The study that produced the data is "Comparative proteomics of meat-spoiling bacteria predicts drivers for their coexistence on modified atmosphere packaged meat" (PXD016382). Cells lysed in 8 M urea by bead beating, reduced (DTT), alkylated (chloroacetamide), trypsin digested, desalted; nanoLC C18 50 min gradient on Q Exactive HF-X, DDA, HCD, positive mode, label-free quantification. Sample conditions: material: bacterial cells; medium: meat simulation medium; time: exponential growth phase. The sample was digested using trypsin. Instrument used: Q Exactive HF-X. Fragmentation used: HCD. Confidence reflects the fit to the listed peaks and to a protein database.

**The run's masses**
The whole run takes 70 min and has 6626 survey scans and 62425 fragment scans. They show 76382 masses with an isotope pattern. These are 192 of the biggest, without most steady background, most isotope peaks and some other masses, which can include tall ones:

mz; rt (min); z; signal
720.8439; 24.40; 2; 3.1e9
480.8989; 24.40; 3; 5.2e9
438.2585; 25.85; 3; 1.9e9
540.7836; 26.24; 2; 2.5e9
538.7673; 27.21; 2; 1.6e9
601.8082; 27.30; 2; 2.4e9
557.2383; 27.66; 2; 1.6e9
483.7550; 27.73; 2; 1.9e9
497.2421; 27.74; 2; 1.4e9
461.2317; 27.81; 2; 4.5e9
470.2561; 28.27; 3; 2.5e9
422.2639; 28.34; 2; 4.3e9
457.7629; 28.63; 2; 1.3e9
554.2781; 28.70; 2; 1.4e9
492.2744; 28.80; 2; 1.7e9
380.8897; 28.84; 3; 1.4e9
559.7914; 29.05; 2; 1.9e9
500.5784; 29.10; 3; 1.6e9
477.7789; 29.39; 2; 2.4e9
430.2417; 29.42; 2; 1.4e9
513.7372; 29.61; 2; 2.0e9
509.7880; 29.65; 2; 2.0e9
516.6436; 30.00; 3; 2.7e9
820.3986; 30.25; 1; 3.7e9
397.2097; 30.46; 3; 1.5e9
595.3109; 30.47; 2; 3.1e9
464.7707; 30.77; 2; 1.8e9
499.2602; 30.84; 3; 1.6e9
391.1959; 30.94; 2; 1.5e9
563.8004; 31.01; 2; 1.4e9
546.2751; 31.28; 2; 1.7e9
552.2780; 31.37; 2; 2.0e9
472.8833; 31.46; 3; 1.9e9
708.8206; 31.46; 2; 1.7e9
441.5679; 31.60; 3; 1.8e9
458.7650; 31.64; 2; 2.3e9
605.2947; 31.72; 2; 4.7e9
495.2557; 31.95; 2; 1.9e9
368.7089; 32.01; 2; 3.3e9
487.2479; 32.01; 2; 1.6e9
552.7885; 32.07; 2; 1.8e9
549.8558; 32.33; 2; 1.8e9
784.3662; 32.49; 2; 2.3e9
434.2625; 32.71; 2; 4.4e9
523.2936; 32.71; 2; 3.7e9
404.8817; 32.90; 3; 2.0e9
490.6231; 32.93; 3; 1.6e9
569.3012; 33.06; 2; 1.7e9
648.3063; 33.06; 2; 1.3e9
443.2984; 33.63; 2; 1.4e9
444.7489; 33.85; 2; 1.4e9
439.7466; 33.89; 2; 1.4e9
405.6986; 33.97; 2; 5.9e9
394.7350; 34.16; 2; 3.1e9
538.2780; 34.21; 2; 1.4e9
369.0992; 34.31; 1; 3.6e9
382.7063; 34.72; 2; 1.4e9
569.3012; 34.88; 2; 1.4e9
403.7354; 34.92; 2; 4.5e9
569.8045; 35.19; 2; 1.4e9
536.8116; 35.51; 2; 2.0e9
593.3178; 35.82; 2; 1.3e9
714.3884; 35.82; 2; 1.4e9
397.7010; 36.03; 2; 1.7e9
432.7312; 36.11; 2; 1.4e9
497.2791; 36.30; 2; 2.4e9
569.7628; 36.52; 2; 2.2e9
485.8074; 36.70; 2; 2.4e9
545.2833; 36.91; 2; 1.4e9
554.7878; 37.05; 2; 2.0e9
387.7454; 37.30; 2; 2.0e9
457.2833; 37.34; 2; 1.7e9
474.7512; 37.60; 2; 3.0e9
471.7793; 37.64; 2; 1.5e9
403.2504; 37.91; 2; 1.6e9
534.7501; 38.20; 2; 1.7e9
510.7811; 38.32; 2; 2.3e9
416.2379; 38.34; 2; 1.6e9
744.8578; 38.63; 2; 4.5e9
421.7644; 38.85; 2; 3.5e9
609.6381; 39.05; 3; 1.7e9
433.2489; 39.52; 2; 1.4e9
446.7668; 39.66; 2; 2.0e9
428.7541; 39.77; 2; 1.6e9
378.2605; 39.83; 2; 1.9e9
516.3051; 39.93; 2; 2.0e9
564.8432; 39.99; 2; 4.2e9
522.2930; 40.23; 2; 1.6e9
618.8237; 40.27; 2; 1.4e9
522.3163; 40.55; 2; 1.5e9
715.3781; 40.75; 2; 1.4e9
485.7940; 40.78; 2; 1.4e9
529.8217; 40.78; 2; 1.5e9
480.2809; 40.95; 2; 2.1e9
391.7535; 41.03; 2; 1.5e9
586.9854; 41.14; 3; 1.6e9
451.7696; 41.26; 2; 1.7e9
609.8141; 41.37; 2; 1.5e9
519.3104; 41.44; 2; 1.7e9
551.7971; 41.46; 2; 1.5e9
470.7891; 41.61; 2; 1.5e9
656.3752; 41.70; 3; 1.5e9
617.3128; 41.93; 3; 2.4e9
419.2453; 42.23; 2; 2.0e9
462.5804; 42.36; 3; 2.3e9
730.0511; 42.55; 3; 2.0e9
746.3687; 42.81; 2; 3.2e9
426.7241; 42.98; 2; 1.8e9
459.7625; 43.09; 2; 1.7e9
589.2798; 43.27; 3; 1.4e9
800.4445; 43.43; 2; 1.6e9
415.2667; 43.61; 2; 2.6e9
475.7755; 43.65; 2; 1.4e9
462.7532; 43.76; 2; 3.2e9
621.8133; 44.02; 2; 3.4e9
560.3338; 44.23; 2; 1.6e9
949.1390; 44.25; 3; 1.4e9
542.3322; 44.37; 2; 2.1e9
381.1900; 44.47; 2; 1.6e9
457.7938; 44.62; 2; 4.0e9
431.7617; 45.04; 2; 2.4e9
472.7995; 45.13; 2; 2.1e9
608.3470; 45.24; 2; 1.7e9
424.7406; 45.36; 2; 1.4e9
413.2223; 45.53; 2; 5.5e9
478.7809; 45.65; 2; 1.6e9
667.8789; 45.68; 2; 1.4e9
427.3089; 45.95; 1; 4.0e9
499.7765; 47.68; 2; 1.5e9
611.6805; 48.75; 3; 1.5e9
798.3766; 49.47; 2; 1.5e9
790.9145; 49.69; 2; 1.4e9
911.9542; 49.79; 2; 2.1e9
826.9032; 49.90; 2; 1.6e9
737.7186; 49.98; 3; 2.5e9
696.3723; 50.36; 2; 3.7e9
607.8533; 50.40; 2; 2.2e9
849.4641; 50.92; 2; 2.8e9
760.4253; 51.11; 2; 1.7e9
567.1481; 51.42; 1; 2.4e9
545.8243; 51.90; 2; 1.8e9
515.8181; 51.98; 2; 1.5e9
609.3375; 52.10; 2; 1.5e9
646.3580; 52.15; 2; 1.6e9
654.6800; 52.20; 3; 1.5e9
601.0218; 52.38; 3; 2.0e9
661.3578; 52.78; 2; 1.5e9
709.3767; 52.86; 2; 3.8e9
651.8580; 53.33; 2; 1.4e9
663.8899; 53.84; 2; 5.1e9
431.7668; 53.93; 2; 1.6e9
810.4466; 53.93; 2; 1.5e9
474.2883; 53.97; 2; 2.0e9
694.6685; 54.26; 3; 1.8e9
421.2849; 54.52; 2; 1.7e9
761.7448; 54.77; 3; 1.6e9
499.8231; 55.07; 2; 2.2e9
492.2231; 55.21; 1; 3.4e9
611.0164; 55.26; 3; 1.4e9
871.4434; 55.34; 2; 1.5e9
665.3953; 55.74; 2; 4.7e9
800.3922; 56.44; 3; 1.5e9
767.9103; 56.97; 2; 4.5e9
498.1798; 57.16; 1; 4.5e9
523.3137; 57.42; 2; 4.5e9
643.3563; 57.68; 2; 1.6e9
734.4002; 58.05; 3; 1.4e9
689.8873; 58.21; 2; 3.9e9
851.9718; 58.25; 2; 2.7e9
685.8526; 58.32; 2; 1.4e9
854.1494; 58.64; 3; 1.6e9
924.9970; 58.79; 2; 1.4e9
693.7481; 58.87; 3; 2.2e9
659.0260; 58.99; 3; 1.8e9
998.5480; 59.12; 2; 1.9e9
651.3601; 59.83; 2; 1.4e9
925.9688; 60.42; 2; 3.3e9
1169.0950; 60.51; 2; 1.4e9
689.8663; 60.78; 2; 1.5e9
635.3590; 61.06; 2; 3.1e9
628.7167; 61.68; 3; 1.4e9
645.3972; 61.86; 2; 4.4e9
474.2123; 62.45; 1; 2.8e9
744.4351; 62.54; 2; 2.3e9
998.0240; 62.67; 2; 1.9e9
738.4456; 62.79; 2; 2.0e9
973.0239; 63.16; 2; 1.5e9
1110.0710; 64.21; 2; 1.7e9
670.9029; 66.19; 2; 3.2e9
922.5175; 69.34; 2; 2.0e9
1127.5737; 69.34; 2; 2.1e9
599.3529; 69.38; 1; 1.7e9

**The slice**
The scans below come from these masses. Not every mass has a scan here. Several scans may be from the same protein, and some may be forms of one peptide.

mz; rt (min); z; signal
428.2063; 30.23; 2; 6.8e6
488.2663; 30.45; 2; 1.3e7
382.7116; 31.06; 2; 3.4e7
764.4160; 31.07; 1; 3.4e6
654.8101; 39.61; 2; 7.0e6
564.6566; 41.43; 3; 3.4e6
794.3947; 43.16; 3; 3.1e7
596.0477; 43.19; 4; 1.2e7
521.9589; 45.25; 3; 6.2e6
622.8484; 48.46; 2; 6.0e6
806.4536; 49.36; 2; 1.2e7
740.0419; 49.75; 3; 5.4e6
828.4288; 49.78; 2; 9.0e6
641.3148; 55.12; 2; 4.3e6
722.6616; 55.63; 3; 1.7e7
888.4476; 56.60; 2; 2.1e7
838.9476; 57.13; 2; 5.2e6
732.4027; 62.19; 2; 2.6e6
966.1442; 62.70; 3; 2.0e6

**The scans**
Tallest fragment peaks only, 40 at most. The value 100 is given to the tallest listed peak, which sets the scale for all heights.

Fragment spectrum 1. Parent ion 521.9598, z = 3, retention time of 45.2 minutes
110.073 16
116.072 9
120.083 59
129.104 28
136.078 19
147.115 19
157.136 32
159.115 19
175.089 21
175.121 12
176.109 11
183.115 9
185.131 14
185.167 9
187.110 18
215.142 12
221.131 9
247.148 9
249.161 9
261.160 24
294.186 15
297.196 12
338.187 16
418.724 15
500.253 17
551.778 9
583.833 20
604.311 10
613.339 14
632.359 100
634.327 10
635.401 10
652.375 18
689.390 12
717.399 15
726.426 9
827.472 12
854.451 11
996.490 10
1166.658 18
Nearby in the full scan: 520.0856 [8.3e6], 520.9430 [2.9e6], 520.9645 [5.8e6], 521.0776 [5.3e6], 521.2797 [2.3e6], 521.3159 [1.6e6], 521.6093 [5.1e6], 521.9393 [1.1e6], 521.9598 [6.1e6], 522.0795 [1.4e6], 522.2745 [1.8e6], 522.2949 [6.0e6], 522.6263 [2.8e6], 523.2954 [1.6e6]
Interpretation: VSNPPELTLLSHEK
Confidence: secure, 99%
Source protein: DUF2207 domain-containing protein (RAK27_04975, A0AAW9JRS7)
Fragment assignments:
110.073 16 imm H
116.072 9 n/a
120.083 59 n/a
129.104 28 y1-18
136.078 19 n/a
147.115 19 y1
157.136 32 n/a
159.115 19 a2
175.089 21 n/a
175.121 12 n/a
176.109 11 n/a
183.115 9 n/a
185.131 14 n/a
185.167 9 n/a
187.110 18 b2
215.142 12 n/a
221.131 9 n/a
247.148 9 n/a
249.161 9 n/a
261.160 24 n/a
294.186 15 n/a
297.196 12 n/a
338.187 16 internal LSH
418.724 15 n/a
500.253 17 y4
551.778 9 n/a
583.833 20 y10^2
604.311 10 n/a
613.339 14 y5
632.359 100 y11^2
634.327 10 n/a
635.401 10 n/a
652.375 18 n/a
689.390 12 n/a
717.399 15 n/a
726.426 9 y6
827.472 12 y7
854.451 11 n/a
996.490 10 n/a
1166.658 18 y10

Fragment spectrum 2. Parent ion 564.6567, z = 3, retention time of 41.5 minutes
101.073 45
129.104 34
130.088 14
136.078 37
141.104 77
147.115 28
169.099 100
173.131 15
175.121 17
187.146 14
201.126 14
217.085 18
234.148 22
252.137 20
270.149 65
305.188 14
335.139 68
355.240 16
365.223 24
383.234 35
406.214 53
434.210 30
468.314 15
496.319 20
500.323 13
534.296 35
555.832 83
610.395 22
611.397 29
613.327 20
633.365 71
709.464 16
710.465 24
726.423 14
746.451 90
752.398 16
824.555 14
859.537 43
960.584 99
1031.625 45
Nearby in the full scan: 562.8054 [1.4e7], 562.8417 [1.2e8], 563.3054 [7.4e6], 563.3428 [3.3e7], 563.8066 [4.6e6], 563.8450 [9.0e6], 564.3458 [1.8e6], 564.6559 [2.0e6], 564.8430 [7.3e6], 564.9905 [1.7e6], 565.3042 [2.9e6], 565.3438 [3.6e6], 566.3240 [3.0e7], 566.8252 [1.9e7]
Against scan 1, this peptide measures about 128.09 Da heavier. The peaks in common include scan 1's y1, y5 and y6.
Interpretation: KVSNPPELTLLSHEK
Confidence: probable, 90%
Source protein: DUF2207 domain-containing protein (RAK27_04975, A0AAW9JRS7)
Fragment assignments:
101.073 45 n/a
129.104 34 n/a
130.088 14 y1-17
136.078 37 n/a
141.104 77 n/a
147.115 28 y1
169.099 100 n/a
173.131 15 n/a
175.121 17 n/a
187.146 14 n/a
201.126 14 n/a
217.085 18 n/a
234.148 22 n/a
252.137 20 n/a
270.149 65 n/a
305.188 14 n/a
335.139 68 n/a
355.240 16 n/a
365.223 24 n/a
383.234 35 n/a
406.214 53 n/a
434.210 30 n/a
468.314 15 n/a
496.319 20 n/a
500.323 13 n/a
534.296 35 n/a
555.832 83 n/a
610.395 22 n/a
611.397 29 n/a
613.327 20 y5
633.365 71 n/a
709.464 16 n/a
710.465 24 n/a
726.423 14 y6
746.451 90 n/a
752.398 16 b7
824.555 14 n/a
859.537 43 n/a
960.584 99 n/a
1031.625 45 n/a

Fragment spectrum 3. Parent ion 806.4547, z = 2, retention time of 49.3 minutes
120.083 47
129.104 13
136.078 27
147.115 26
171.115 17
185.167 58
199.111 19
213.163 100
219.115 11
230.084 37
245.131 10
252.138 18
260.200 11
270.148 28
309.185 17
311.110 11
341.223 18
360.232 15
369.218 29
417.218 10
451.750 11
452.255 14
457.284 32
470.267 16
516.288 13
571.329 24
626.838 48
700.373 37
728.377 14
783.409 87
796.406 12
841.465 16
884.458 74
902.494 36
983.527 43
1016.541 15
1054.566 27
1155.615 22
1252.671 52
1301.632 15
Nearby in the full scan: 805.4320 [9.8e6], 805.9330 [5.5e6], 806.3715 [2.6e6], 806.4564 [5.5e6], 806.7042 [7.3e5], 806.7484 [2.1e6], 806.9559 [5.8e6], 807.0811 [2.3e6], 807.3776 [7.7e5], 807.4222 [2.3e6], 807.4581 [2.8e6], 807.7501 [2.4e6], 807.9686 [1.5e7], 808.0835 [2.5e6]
Interpretation: VIFPTAVTPDNPNVK
Confidence: secure, 99%
Source protein: DUF2207 domain-containing protein (RAK27_04975, A0AAW9JRS7)
Fragment assignments:
120.083 47 imm F
129.104 13 y1-18
136.078 27 n/a
147.115 26 y1
171.115 17 internal AV
185.167 58 a2
199.111 19 internal PT
213.163 100 b2
219.115 11 n/a
230.084 37 n/a
245.131 10 internal FP
252.138 18 internal PTA-18
260.200 11 n/a
270.148 28 internal PTA
309.185 17 n/a
311.110 11 n/a
341.223 18 n/a
360.232 15 b3
369.218 29 internal PTAV
417.218 10 internal FPTA
451.750 11 n/a
452.255 14 n/a
457.284 32 b4
470.267 16 internal PTAVT
516.288 13 n/a
571.329 24 y5
626.838 48 y12^2
700.373 37 y13^2
728.377 14 n/a
783.409 87 y7
796.406 12 n/a
841.465 16 n/a
884.458 74 y8
902.494 36 n/a
983.527 43 y9
1016.541 15 n/a
1054.566 27 y10
1155.615 22 b11
1252.671 52 b12
1301.632 15 n/a

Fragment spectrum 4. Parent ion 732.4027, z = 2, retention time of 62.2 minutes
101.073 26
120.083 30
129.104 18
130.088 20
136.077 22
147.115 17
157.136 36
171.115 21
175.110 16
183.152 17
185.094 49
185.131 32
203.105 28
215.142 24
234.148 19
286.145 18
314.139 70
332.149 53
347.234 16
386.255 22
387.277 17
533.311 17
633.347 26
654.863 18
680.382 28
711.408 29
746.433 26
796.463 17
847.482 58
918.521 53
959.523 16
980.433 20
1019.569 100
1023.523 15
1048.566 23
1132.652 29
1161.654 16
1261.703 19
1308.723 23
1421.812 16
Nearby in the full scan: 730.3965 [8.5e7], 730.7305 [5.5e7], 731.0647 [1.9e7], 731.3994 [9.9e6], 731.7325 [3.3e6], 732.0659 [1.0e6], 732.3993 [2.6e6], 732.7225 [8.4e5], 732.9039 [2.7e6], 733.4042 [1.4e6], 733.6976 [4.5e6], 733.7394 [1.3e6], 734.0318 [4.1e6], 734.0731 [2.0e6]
Interpretation: TTEITATLMDLVR
Confidence: secure, 99%
Source protein: DUF2207 domain-containing protein (RAK27_04975, A0AAW9JRS7)
Fragment assignments:
101.073 26 n/a
120.083 30 n/a
129.104 18 n/a
130.088 20 n/a
136.077 22 n/a
147.115 17 n/a
157.136 36 n/a
171.115 21 n/a
175.110 16 a2
183.152 17 n/a
185.094 49 b2-18
185.131 32 n/a
203.105 28 b2
215.142 24 internal IT
234.148 19 n/a
286.145 18 n/a
314.139 70 b3-18
332.149 53 b3
347.234 16 n/a
386.255 22 n/a
387.277 17 y3
533.311 17 n/a
633.347 26 y5
654.863 18 n/a
680.382 28 n/a
711.408 29 n/a
746.433 26 y6
796.463 17 n/a
847.482 58 y7
918.521 53 y8
959.523 16 n/a
980.433 20 n/a
1019.569 100 y9
1023.523 15 n/a
1048.566 23 n/a
1132.652 29 y10
1161.654 16 n/a
1261.703 19 y11
1308.723 23 n/a
1421.812 16 n/a

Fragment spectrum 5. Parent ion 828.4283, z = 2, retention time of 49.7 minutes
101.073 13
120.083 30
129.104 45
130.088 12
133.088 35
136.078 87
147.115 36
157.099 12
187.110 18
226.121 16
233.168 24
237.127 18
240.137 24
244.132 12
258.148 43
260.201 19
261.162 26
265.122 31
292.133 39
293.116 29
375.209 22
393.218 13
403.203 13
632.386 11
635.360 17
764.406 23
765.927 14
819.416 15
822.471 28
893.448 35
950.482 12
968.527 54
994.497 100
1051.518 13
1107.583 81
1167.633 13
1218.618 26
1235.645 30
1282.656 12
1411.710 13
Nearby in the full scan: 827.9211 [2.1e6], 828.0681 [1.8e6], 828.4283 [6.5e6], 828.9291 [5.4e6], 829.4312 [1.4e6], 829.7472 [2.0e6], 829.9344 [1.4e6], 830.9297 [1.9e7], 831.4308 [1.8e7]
Interpretation: VGTYQLTEENNFLK
Confidence: secure, 99%
Source protein: DUF2207 domain-containing protein (RAK27_04975, A0AAW9JRS7)
Fragment assignments:
101.073 13 imm Q
120.083 30 imm F
129.104 45 a2
130.088 12 y1-17
133.088 35 n/a
136.078 87 imm Y
147.115 36 y1
157.099 12 b2
187.110 18 n/a
226.121 16 n/a
233.168 24 internal FL-28
237.127 18 internal TY-28
240.137 24 b3-18
244.132 12 n/a
258.148 43 b3
260.201 19 y2
261.162 26 internal FL
265.122 31 internal TY
292.133 39 internal YQ
293.116 29 n/a
375.209 22 internal NFL
393.218 13 n/a
403.203 13 b4-18
632.386 11 n/a
635.360 17 y5
764.406 23 y6
765.927 14 n/a
819.416 15 parent-18^2
822.471 28 n/a
893.448 35 y7
950.482 12 n/a
968.527 54 n/a
994.497 100 y8
1051.518 13 n/a
1107.583 81 y9
1167.633 13 n/a
1218.618 26 y10-17
1235.645 30 y10
1282.656 12 n/a
1411.710 13 n/a

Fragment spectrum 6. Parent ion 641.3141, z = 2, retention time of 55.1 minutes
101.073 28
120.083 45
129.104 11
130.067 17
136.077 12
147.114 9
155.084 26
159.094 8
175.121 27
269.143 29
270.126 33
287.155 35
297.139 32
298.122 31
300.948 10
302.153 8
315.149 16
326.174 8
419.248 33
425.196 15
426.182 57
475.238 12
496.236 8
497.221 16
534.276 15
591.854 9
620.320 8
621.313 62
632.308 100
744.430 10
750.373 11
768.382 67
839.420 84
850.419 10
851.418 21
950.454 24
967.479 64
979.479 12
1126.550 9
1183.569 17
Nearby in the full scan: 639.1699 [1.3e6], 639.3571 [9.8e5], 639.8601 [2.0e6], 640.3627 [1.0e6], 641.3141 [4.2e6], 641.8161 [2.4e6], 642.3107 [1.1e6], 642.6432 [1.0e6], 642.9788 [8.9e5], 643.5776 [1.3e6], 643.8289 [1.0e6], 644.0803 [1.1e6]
Interpretation: QWQAFSDMLR
Confidence: secure, 99%
Source protein: DUF2207 domain-containing protein (RAK27_04975, A0AAW9JRS7)
Fragment assignments:
101.073 28 a1
120.083 45 imm F
129.104 11 n/a
130.067 17 n/a
136.077 12 n/a
147.114 9 n/a
155.084 26 n/a
159.094 8 imm W
175.121 27 y1
269.143 29 n/a
270.126 33 n/a
287.155 35 a2
297.139 32 b2-18
298.122 31 b2-17
300.948 10 n/a
302.153 8 y5-18^2
315.149 16 b2
326.174 8 n/a
419.248 33 y3
425.196 15 b3-18
426.182 57 b3-17
475.238 12 y8-18^2
496.236 8 b4-18
497.221 16 b4-17
534.276 15 y4
591.854 9 n/a
620.320 8 n/a
621.313 62 y5
632.308 100 parent-18^2
744.430 10 n/a
750.373 11 y6-18
768.382 67 y6
839.420 84 y7
850.419 10 n/a
851.418 21 n/a
950.454 24 y8-17
967.479 64 y8
979.479 12 n/a
1126.550 9 n/a
1183.569 17 n/a

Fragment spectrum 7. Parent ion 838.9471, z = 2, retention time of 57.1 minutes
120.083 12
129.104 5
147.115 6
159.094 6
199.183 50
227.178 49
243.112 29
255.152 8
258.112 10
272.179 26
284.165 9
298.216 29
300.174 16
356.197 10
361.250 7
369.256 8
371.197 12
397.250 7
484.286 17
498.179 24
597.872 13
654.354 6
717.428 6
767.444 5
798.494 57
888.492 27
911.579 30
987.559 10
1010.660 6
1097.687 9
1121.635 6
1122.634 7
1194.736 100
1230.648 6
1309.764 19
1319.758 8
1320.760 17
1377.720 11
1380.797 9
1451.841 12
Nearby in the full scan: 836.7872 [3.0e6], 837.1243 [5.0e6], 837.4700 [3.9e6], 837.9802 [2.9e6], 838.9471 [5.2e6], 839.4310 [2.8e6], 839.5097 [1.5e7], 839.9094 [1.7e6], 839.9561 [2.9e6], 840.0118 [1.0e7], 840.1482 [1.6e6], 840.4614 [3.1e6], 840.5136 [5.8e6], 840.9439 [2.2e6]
Interpretation: WLFDQVGNGEAVTLK
Confidence: secure, 99%
Source protein: DUF2207 domain-containing protein (RAK27_04975, A0AAW9JRS7)
Fragment assignments:
120.083 12 imm F
129.104 5 y1-18
147.115 6 y1
159.094 6 imm W
199.183 50 n/a
227.178 49 n/a
243.112 29 n/a
255.152 8 n/a
258.112 10 n/a
272.179 26 a2
284.165 9 n/a
298.216 29 n/a
300.174 16 b2
356.197 10 n/a
361.250 7 y3
369.256 8 n/a
371.197 12 n/a
397.250 7 n/a
484.286 17 n/a
498.179 24 n/a
597.872 13 n/a
654.354 6 n/a
717.428 6 y7
767.444 5 n/a
798.494 57 n/a
888.492 27 y9
911.579 30 n/a
987.559 10 y10
1010.660 6 n/a
1097.687 9 n/a
1121.635 6 n/a
1122.634 7 n/a
1194.736 100 n/a
1230.648 6 y12
1309.764 19 n/a
1319.758 8 n/a
1320.760 17 n/a
1377.720 11 y13
1380.797 9 n/a
1451.841 12 n/a
Looks chimeric with: IIAADPSVLPLNTVVR (2+, m/z 839.50): b2 227.178, b3 298.216, b4 369.256, b5 484.286, b8 767.444, y7 798.494, y8 911.579, y10 1097.687, y11 1194.736, y12 1309.764, y13 1380.797, y14 1451.841

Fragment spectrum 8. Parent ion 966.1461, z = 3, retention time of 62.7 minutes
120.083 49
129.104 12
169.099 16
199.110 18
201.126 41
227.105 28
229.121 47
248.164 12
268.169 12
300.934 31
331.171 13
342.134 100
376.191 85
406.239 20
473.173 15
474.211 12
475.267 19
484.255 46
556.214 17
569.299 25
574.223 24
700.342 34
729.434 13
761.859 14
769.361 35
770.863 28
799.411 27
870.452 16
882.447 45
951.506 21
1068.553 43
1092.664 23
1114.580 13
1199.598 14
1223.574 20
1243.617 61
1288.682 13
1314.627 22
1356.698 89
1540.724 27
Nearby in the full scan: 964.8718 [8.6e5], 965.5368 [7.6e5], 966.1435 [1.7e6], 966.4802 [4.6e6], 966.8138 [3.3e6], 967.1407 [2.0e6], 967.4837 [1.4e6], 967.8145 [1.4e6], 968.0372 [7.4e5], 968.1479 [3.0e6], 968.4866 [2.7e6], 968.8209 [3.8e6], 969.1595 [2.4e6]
Interpretation: DLFVPEHLYELPEDMTPAVMYSATK
Confidence: secure, 99%
Source protein: DUF2207 domain-containing protein (RAK27_04975, A0AAW9JRS7)
Fragment assignments:
120.083 49 imm F
129.104 12 y1-18
169.099 16 internal PA
199.110 18 internal TP
201.126 41 a2
227.105 28 internal PE
229.121 47 b2
248.164 12 y2
268.169 12 internal PAV
300.934 31 n/a
331.171 13 n/a
342.134 100 internal PED
376.191 85 b3
406.239 20 y4
473.173 15 internal PEDM
474.211 12 n/a
475.267 19 n/a
484.255 46 y9^2
556.214 17 n/a
569.299 25 y5
574.223 24 internal PEDMT
700.342 34 y6
729.434 13 n/a
761.859 14 y14-18^2
769.361 35 internal PEHLYE
770.863 28 y14^2
799.411 27 y7
870.452 16 y8
882.447 45 n/a
951.506 21 b8
1068.553 43 y10
1092.664 23 n/a
1114.580 13 b9
1199.598 14 y11
1223.574 20 n/a
1243.617 61 b10
1288.682 13 n/a
1314.627 22 y12
1356.698 89 b11
1540.724 27 y14

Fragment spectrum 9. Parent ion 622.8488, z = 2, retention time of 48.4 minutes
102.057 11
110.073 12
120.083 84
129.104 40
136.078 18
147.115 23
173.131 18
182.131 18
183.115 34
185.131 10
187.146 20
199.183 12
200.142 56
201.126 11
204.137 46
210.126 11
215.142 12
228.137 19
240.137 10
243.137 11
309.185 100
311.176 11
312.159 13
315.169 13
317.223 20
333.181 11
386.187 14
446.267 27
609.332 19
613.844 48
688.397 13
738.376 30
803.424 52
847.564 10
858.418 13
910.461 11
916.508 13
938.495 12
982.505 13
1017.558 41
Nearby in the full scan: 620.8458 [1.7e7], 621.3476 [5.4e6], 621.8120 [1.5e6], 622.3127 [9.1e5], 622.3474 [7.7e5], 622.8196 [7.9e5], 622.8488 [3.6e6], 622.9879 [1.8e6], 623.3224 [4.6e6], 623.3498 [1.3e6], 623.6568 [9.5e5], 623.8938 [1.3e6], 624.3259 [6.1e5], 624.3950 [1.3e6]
Interpretation: QVTIDEIEIGK
Confidence: secure, 99%
Source protein: DUF2207 domain-containing protein (RAK27_04975, A0AAW9JRS7)
Fragment assignments:
102.057 11 imm E
110.073 12 n/a
120.083 84 n/a
129.104 40 y1-18
136.078 18 n/a
147.115 23 y1
173.131 18 internal VT-28
182.131 18 n/a
183.115 34 internal VT-18
185.131 10 n/a
187.146 20 internal TI-28
199.183 12 n/a
200.142 56 a2
201.126 11 internal VT
204.137 46 y2
210.126 11 b2-18
215.142 12 internal TI
228.137 19 b2
240.137 10 n/a
243.137 11 internal EI
309.185 100 n/a
311.176 11 b3-18
312.159 13 b3-17
315.169 13 n/a
317.223 20 y3
333.181 11 n/a
386.187 14 n/a
446.267 27 y4
609.332 19 n/a
613.844 48 parent-18^2
688.397 13 y6
738.376 30 n/a
803.424 52 y7
847.564 10 n/a
858.418 13 n/a
910.461 11 b8-18
916.508 13 y8
938.495 12 n/a
982.505 13 n/a
1017.558 41 y9
Looks chimeric with: FTHISTGGGASLEYLEGK (3+, m/z 622.99): y3 333.181, b3 386.187, y5 609.332, y6 738.376, b9 858.418, y8 938.495

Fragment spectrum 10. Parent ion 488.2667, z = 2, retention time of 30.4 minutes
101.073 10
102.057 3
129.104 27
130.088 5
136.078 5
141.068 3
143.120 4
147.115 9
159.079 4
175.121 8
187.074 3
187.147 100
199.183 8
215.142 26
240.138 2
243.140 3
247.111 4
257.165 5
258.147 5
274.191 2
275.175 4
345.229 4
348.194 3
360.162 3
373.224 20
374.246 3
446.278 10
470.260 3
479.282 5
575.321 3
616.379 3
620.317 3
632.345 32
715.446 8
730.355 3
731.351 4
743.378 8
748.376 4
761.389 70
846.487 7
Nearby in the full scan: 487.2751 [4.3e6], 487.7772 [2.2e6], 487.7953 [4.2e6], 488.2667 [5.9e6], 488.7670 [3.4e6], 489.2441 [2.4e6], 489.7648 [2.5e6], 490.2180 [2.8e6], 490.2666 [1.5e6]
Interpretation: TLEGETAVR
Confidence: secure, 99%
Source protein: DUF2207 domain-containing protein (RAK27_04975, A0AAW9JRS7)
Fragment assignments:
101.073 10 n/a
102.057 3 imm E
129.104 27 n/a
130.088 5 n/a
136.078 5 n/a
141.068 3 n/a
143.120 4 n/a
147.115 9 n/a
159.079 4 internal EG-28
175.121 8 y1
187.074 3 internal EG
187.147 100 a2
199.183 8 n/a
215.142 26 b2
240.138 2 n/a
243.140 3 n/a
247.111 4 n/a
257.165 5 y2-17
258.147 5 n/a
274.191 2 y2
275.175 4 n/a
345.229 4 y3
348.194 3 n/a
360.162 3 n/a
373.224 20 n/a
374.246 3 n/a
446.278 10 y4
470.260 3 n/a
479.282 5 n/a
575.321 3 y5
616.379 3 n/a
620.317 3 n/a
632.345 32 y6
715.446 8 n/a
730.355 3 n/a
731.351 4 n/a
743.378 8 y7-18
748.376 4 n/a
761.389 70 y7
846.487 7 n/a
Looks chimeric with: KMVEIVQK (2+, m/z 487.80): y1 147.115, y2 275.175, y3 374.246, y5 616.379, y6 715.446, y7 846.487

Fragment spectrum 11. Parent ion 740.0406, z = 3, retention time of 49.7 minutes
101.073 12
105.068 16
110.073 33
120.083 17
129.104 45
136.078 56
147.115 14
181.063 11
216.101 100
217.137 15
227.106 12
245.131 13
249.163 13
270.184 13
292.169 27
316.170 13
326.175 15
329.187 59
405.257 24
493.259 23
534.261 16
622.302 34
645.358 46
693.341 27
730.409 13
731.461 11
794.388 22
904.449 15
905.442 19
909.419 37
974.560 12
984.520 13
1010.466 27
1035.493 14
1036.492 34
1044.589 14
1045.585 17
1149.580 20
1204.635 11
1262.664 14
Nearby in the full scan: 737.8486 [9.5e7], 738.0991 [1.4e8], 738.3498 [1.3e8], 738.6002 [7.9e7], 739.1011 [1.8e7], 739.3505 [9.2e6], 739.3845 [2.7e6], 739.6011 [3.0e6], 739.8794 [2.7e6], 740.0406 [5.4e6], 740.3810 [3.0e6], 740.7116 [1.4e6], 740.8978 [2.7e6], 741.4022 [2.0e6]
Interpretation: YKIPEVVTNYTDTAEFNGR at M+1
Confidence: probable, 85%
Runners-up: YKIPEVVTN(+0.98)YTDTAEFNGR, outside chance, 10%
Source protein: DUF2207 domain-containing protein (RAK27_04975, A0AAW9JRS7)
Fragment assignments under the best match:
101.073 12 n/a
105.068 16 n/a
110.073 33 n/a
120.083 17 imm F
129.104 45 n/a
136.078 56 imm Y
147.115 14 n/a
181.063 11 n/a
216.101 100 n/a
217.137 15 n/a
227.106 12 n/a
245.131 13 n/a
249.163 13 n/a
270.184 13 n/a
292.169 27 b2
316.170 13 n/a
326.175 15 internal PEV
329.187 59 n/a
405.257 24 b3
493.259 23 y4
534.261 16 n/a
622.302 34 y5
645.358 46 n/a
693.341 27 y6
730.409 13 n/a
731.461 11 n/a
794.388 22 y7
904.449 15 n/a
905.442 19 n/a
909.419 37 y8
974.560 12 n/a
984.520 13 n/a
1010.466 27 y9
1035.493 14 n/a
1036.492 34 n/a
1044.589 14 b9
1045.585 17 b9 M+1
1149.580 20 n/a
1204.635 11 n/a
1262.664 14 n/a

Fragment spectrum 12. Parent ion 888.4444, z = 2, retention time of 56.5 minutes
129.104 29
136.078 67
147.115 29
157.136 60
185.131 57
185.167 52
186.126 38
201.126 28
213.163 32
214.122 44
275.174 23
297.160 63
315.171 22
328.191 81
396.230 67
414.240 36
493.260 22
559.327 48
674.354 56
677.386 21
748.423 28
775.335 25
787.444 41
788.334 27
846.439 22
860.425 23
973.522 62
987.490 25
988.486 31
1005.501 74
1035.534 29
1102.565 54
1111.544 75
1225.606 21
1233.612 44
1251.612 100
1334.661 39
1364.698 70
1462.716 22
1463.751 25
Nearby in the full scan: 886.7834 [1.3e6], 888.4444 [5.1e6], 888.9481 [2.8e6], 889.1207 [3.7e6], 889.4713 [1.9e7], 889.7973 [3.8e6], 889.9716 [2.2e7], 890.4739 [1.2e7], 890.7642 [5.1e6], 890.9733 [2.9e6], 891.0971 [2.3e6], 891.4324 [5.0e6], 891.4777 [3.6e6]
Interpretation: ALEGATMEWIDGNLGAK
Confidence: secure, 99%
Source protein: Fe-S cluster assembly protein SufB (sufB, A0AAW9K441)
Fragment assignments:
129.104 29 y1-18
136.078 67 n/a
147.115 29 y1
157.136 60 a2
185.131 57 b2
185.167 52 n/a
186.126 38 n/a
201.126 28 y2-17
213.163 32 n/a
214.122 44 n/a
275.174 23 y3
297.160 63 n/a
315.171 22 n/a
328.191 81 n/a
396.230 67 n/a
414.240 36 n/a
493.260 22 n/a
559.327 48 y6
674.354 56 y7
677.386 21 n/a
748.423 28 n/a
775.335 25 n/a
787.444 41 y8
788.334 27 n/a
846.439 22 n/a
860.425 23 n/a
973.522 62 y9
987.490 25 n/a
988.486 31 n/a
1005.501 74 n/a
1035.534 29 n/a
1102.565 54 y10
1111.544 75 n/a
1225.606 21 n/a
1233.612 44 y11
1251.612 100 n/a
1334.661 39 y12
1364.698 70 n/a
1462.716 22 y14
1463.751 25 n/a

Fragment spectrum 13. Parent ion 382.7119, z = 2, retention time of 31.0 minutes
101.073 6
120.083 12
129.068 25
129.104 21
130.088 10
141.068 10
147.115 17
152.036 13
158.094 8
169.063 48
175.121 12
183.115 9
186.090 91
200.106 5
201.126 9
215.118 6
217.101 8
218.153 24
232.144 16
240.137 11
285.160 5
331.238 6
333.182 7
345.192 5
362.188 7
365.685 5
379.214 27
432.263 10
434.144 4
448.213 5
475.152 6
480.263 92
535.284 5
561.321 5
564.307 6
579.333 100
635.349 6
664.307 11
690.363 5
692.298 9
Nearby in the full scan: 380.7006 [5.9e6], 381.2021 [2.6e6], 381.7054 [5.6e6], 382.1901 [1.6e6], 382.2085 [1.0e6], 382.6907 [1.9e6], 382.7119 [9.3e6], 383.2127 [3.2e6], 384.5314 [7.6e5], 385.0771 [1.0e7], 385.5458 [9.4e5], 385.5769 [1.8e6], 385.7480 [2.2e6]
Interpretation: GQVTFGR
Confidence: secure, 99%
Source protein: Fe-S cluster assembly protein SufB (sufB, A0AAW9K441)
Fragment assignments:
101.073 6 imm Q
120.083 12 imm F
129.068 25 n/a
129.104 21 n/a
130.088 10 n/a
141.068 10 n/a
147.115 17 n/a
152.036 13 n/a
158.094 8 a2
169.063 48 b2-17
175.121 12 y1
183.115 9 internal VT-18
186.090 91 b2
200.106 5 n/a
201.126 9 internal VT
215.118 6 y2-17
217.101 8 n/a
218.153 24 n/a
232.144 16 y2
240.137 11 n/a
285.160 5 b3
331.238 6 n/a
333.182 7 n/a
345.192 5 y6-18^2
362.188 7 y3-17
365.685 5 n/a
379.214 27 y3
432.263 10 n/a
434.144 4 n/a
448.213 5 n/a
475.152 6 n/a
480.263 92 y4
535.284 5 n/a
561.321 5 y5-18
564.307 6 n/a
579.333 100 y5
635.349 6 n/a
664.307 11 n/a
690.363 5 y6-17
692.298 9 n/a

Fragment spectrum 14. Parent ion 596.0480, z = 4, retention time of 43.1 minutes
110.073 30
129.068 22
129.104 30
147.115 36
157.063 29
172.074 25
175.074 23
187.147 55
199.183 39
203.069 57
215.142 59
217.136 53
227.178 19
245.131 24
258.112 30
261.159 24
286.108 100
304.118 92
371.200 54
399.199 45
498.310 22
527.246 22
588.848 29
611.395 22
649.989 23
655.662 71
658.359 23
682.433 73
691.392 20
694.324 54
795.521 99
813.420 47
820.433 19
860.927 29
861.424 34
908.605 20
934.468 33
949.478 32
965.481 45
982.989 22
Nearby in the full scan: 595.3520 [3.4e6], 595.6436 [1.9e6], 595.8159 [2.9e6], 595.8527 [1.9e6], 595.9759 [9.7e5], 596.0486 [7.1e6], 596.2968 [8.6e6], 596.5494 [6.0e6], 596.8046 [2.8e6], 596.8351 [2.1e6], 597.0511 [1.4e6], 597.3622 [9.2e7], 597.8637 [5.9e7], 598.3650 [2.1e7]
Interpretation: SDTIPFNEIHNSNVSLEHEAK
Confidence: probable, 90%
Source protein: Fe-S cluster assembly protein SufB (sufB, A0AAW9K441)
Fragment assignments:
110.073 30 imm H
129.068 22 n/a
129.104 30 y1-18
147.115 36 y1
157.063 29 n/a
172.074 25 n/a
175.074 23 a2
187.147 55 n/a
199.183 39 n/a
203.069 57 b2
215.142 59 n/a
217.136 53 n/a
227.178 19 n/a
245.131 24 n/a
258.112 30 n/a
261.159 24 n/a
286.108 100 b3-18
304.118 92 b3
371.200 54 n/a
399.199 45 n/a
498.310 22 n/a
527.246 22 n/a
588.848 29 n/a
611.395 22 n/a
649.989 23 n/a
655.662 71 y17^3
658.359 23 n/a
682.433 73 n/a
691.392 20 n/a
694.324 54 n/a
795.521 99 n/a
813.420 47 y7
820.433 19 n/a
860.927 29 y15^2
861.424 34 y15^2 M+1
908.605 20 n/a
934.468 33 y16^2
949.478 32 n/a
965.481 45 n/a
982.989 22 y17^2

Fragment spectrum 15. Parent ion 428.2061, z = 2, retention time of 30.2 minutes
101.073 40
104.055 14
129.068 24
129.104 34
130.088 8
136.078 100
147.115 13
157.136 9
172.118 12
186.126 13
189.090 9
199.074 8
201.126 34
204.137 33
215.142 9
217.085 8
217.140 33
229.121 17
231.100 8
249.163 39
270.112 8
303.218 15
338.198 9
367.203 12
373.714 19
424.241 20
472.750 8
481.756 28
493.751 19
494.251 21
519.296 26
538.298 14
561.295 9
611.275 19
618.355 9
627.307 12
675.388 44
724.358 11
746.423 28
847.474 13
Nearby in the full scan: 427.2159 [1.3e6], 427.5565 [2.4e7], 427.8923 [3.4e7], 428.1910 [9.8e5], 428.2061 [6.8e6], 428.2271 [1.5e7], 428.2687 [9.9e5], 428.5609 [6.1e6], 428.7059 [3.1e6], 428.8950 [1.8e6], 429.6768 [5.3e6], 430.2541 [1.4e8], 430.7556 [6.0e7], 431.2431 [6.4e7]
Interpretation: MIEDYGK
Confidence: secure, 99%
Source protein: DUF2207 domain-containing protein (RAK27_04975, A0AAW9JRS7)
Fragment assignments:
101.073 40 n/a
104.055 14 imm M
129.068 24 n/a
129.104 34 y1-18
130.088 8 y1-17
136.078 100 imm Y
147.115 13 y1
157.136 9 n/a
172.118 12 n/a
186.126 13 y2-18
189.090 9 n/a
199.074 8 n/a
201.126 34 n/a
204.137 33 y2
215.142 9 n/a
217.085 8 n/a
217.140 33 a2
229.121 17 n/a
231.100 8 n/a
249.163 39 n/a
270.112 8 n/a
303.218 15 n/a
338.198 9 n/a
367.203 12 y3
373.714 19 n/a
424.241 20 n/a
472.750 8 n/a
481.756 28 n/a
493.751 19 n/a
494.251 21 n/a
519.296 26 n/a
538.298 14 n/a
561.295 9 n/a
611.275 19 y5
618.355 9 n/a
627.307 12 n/a
675.388 44 n/a
724.358 11 y6
746.423 28 n/a
847.474 13 n/a

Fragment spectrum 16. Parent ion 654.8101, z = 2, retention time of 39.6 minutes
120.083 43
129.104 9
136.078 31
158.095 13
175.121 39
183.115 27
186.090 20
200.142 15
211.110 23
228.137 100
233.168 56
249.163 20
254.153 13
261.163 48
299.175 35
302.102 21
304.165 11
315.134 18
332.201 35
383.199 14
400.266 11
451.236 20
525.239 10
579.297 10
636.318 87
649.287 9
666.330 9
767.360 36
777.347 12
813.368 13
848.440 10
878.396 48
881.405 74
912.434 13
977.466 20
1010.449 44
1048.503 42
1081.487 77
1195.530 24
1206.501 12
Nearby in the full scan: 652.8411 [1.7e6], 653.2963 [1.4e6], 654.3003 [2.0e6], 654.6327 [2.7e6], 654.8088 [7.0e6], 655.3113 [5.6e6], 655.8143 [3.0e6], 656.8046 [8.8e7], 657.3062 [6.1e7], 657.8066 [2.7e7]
Interpretation: INAENMGQFER
Confidence: secure, 99%
Source protein: Fe-S cluster assembly protein SufB (sufB, A0AAW9K441)
Fragment assignments:
120.083 43 imm F
129.104 9 n/a
136.078 31 n/a
158.095 13 y1-17
175.121 39 y1
183.115 27 n/a
186.090 20 internal NA
200.142 15 a2
211.110 23 b2-17
228.137 100 b2
233.168 56 n/a
249.163 20 n/a
254.153 13 n/a
261.163 48 n/a
299.175 35 b3
302.102 21 n/a
304.165 11 y2
315.134 18 internal NAE
332.201 35 n/a
383.199 14 n/a
400.266 11 n/a
451.236 20 y3
525.239 10 b5-17
579.297 10 y4
636.318 87 y5
649.287 9 n/a
666.330 9 n/a
767.360 36 y6
777.347 12 n/a
813.368 13 n/a
848.440 10 n/a
878.396 48 n/a
881.405 74 y7
912.434 13 n/a
977.466 20 n/a
1010.449 44 y8
1048.503 42 n/a
1081.487 77 y9
1195.530 24 y10
1206.501 12 n/a

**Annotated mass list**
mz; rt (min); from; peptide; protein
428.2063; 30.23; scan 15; MIEDYGK; DUF2207 domain-containing protein (A0AAW9JRS7)
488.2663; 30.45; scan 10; TLEGETAVR; DUF2207 domain-containing protein (A0AAW9JRS7)
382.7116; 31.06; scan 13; GQVTFGR; sufB
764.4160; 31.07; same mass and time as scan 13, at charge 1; GQVTFGR; sufB
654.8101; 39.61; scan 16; INAENMGQFER; sufB
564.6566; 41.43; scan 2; KVSNPPELTLLSHEK; DUF2207 domain-containing protein (A0AAW9JRS7)
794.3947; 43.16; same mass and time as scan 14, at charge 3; SDTIPFNEIHNSNVSLEHEAK; sufB
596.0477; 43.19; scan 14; SDTIPFNEIHNSNVSLEHEAK; sufB
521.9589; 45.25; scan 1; VSNPPELTLLSHEK; DUF2207 domain-containing protein (A0AAW9JRS7)
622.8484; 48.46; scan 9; QVTIDEIEIGK; DUF2207 domain-containing protein (A0AAW9JRS7)
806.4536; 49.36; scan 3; VIFPTAVTPDNPNVK; DUF2207 domain-containing protein (A0AAW9JRS7)
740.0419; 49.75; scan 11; YKIPEVVTNYTDTAEFNGR at M+1; DUF2207 domain-containing protein (A0AAW9JRS7)
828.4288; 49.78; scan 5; VGTYQLTEENNFLK; DUF2207 domain-containing protein (A0AAW9JRS7)
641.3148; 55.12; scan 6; QWQAFSDMLR; DUF2207 domain-containing protein (A0AAW9JRS7)
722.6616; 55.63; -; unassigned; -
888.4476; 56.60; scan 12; ALEGATMEWIDGNLGAK; sufB
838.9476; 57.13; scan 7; WLFDQVGNGEAVTLK; DUF2207 domain-containing protein (A0AAW9JRS7)
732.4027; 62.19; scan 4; TTEITATLMDLVR; DUF2207 domain-containing protein (A0AAW9JRS7)
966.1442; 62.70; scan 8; DLFVPEHLYELPEDMTPAVMYSATK; DUF2207 domain-containing protein (A0AAW9JRS7)

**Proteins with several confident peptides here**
- Scans 1, 2, 3, 4, 5, 6, 7, 8, 9, 10, 11 and 15: 12 peptides of DUF2207 domain-containing protein (RAK27_04975, A0AAW9JRS7). These scans cover residues 100-113, 131-149, 214-228, 287-311, 317-329, 332-342, 354-368, 373-394 and 486-504 of its 618 residues.
- Scans 12, 13, 14 and 16: 4 peptides of Fe-S cluster assembly protein SufB (sufB, A0AAW9K441). These scans cover residues 209-219, 283-299, 363-369 and 391-411 of its 470 residues.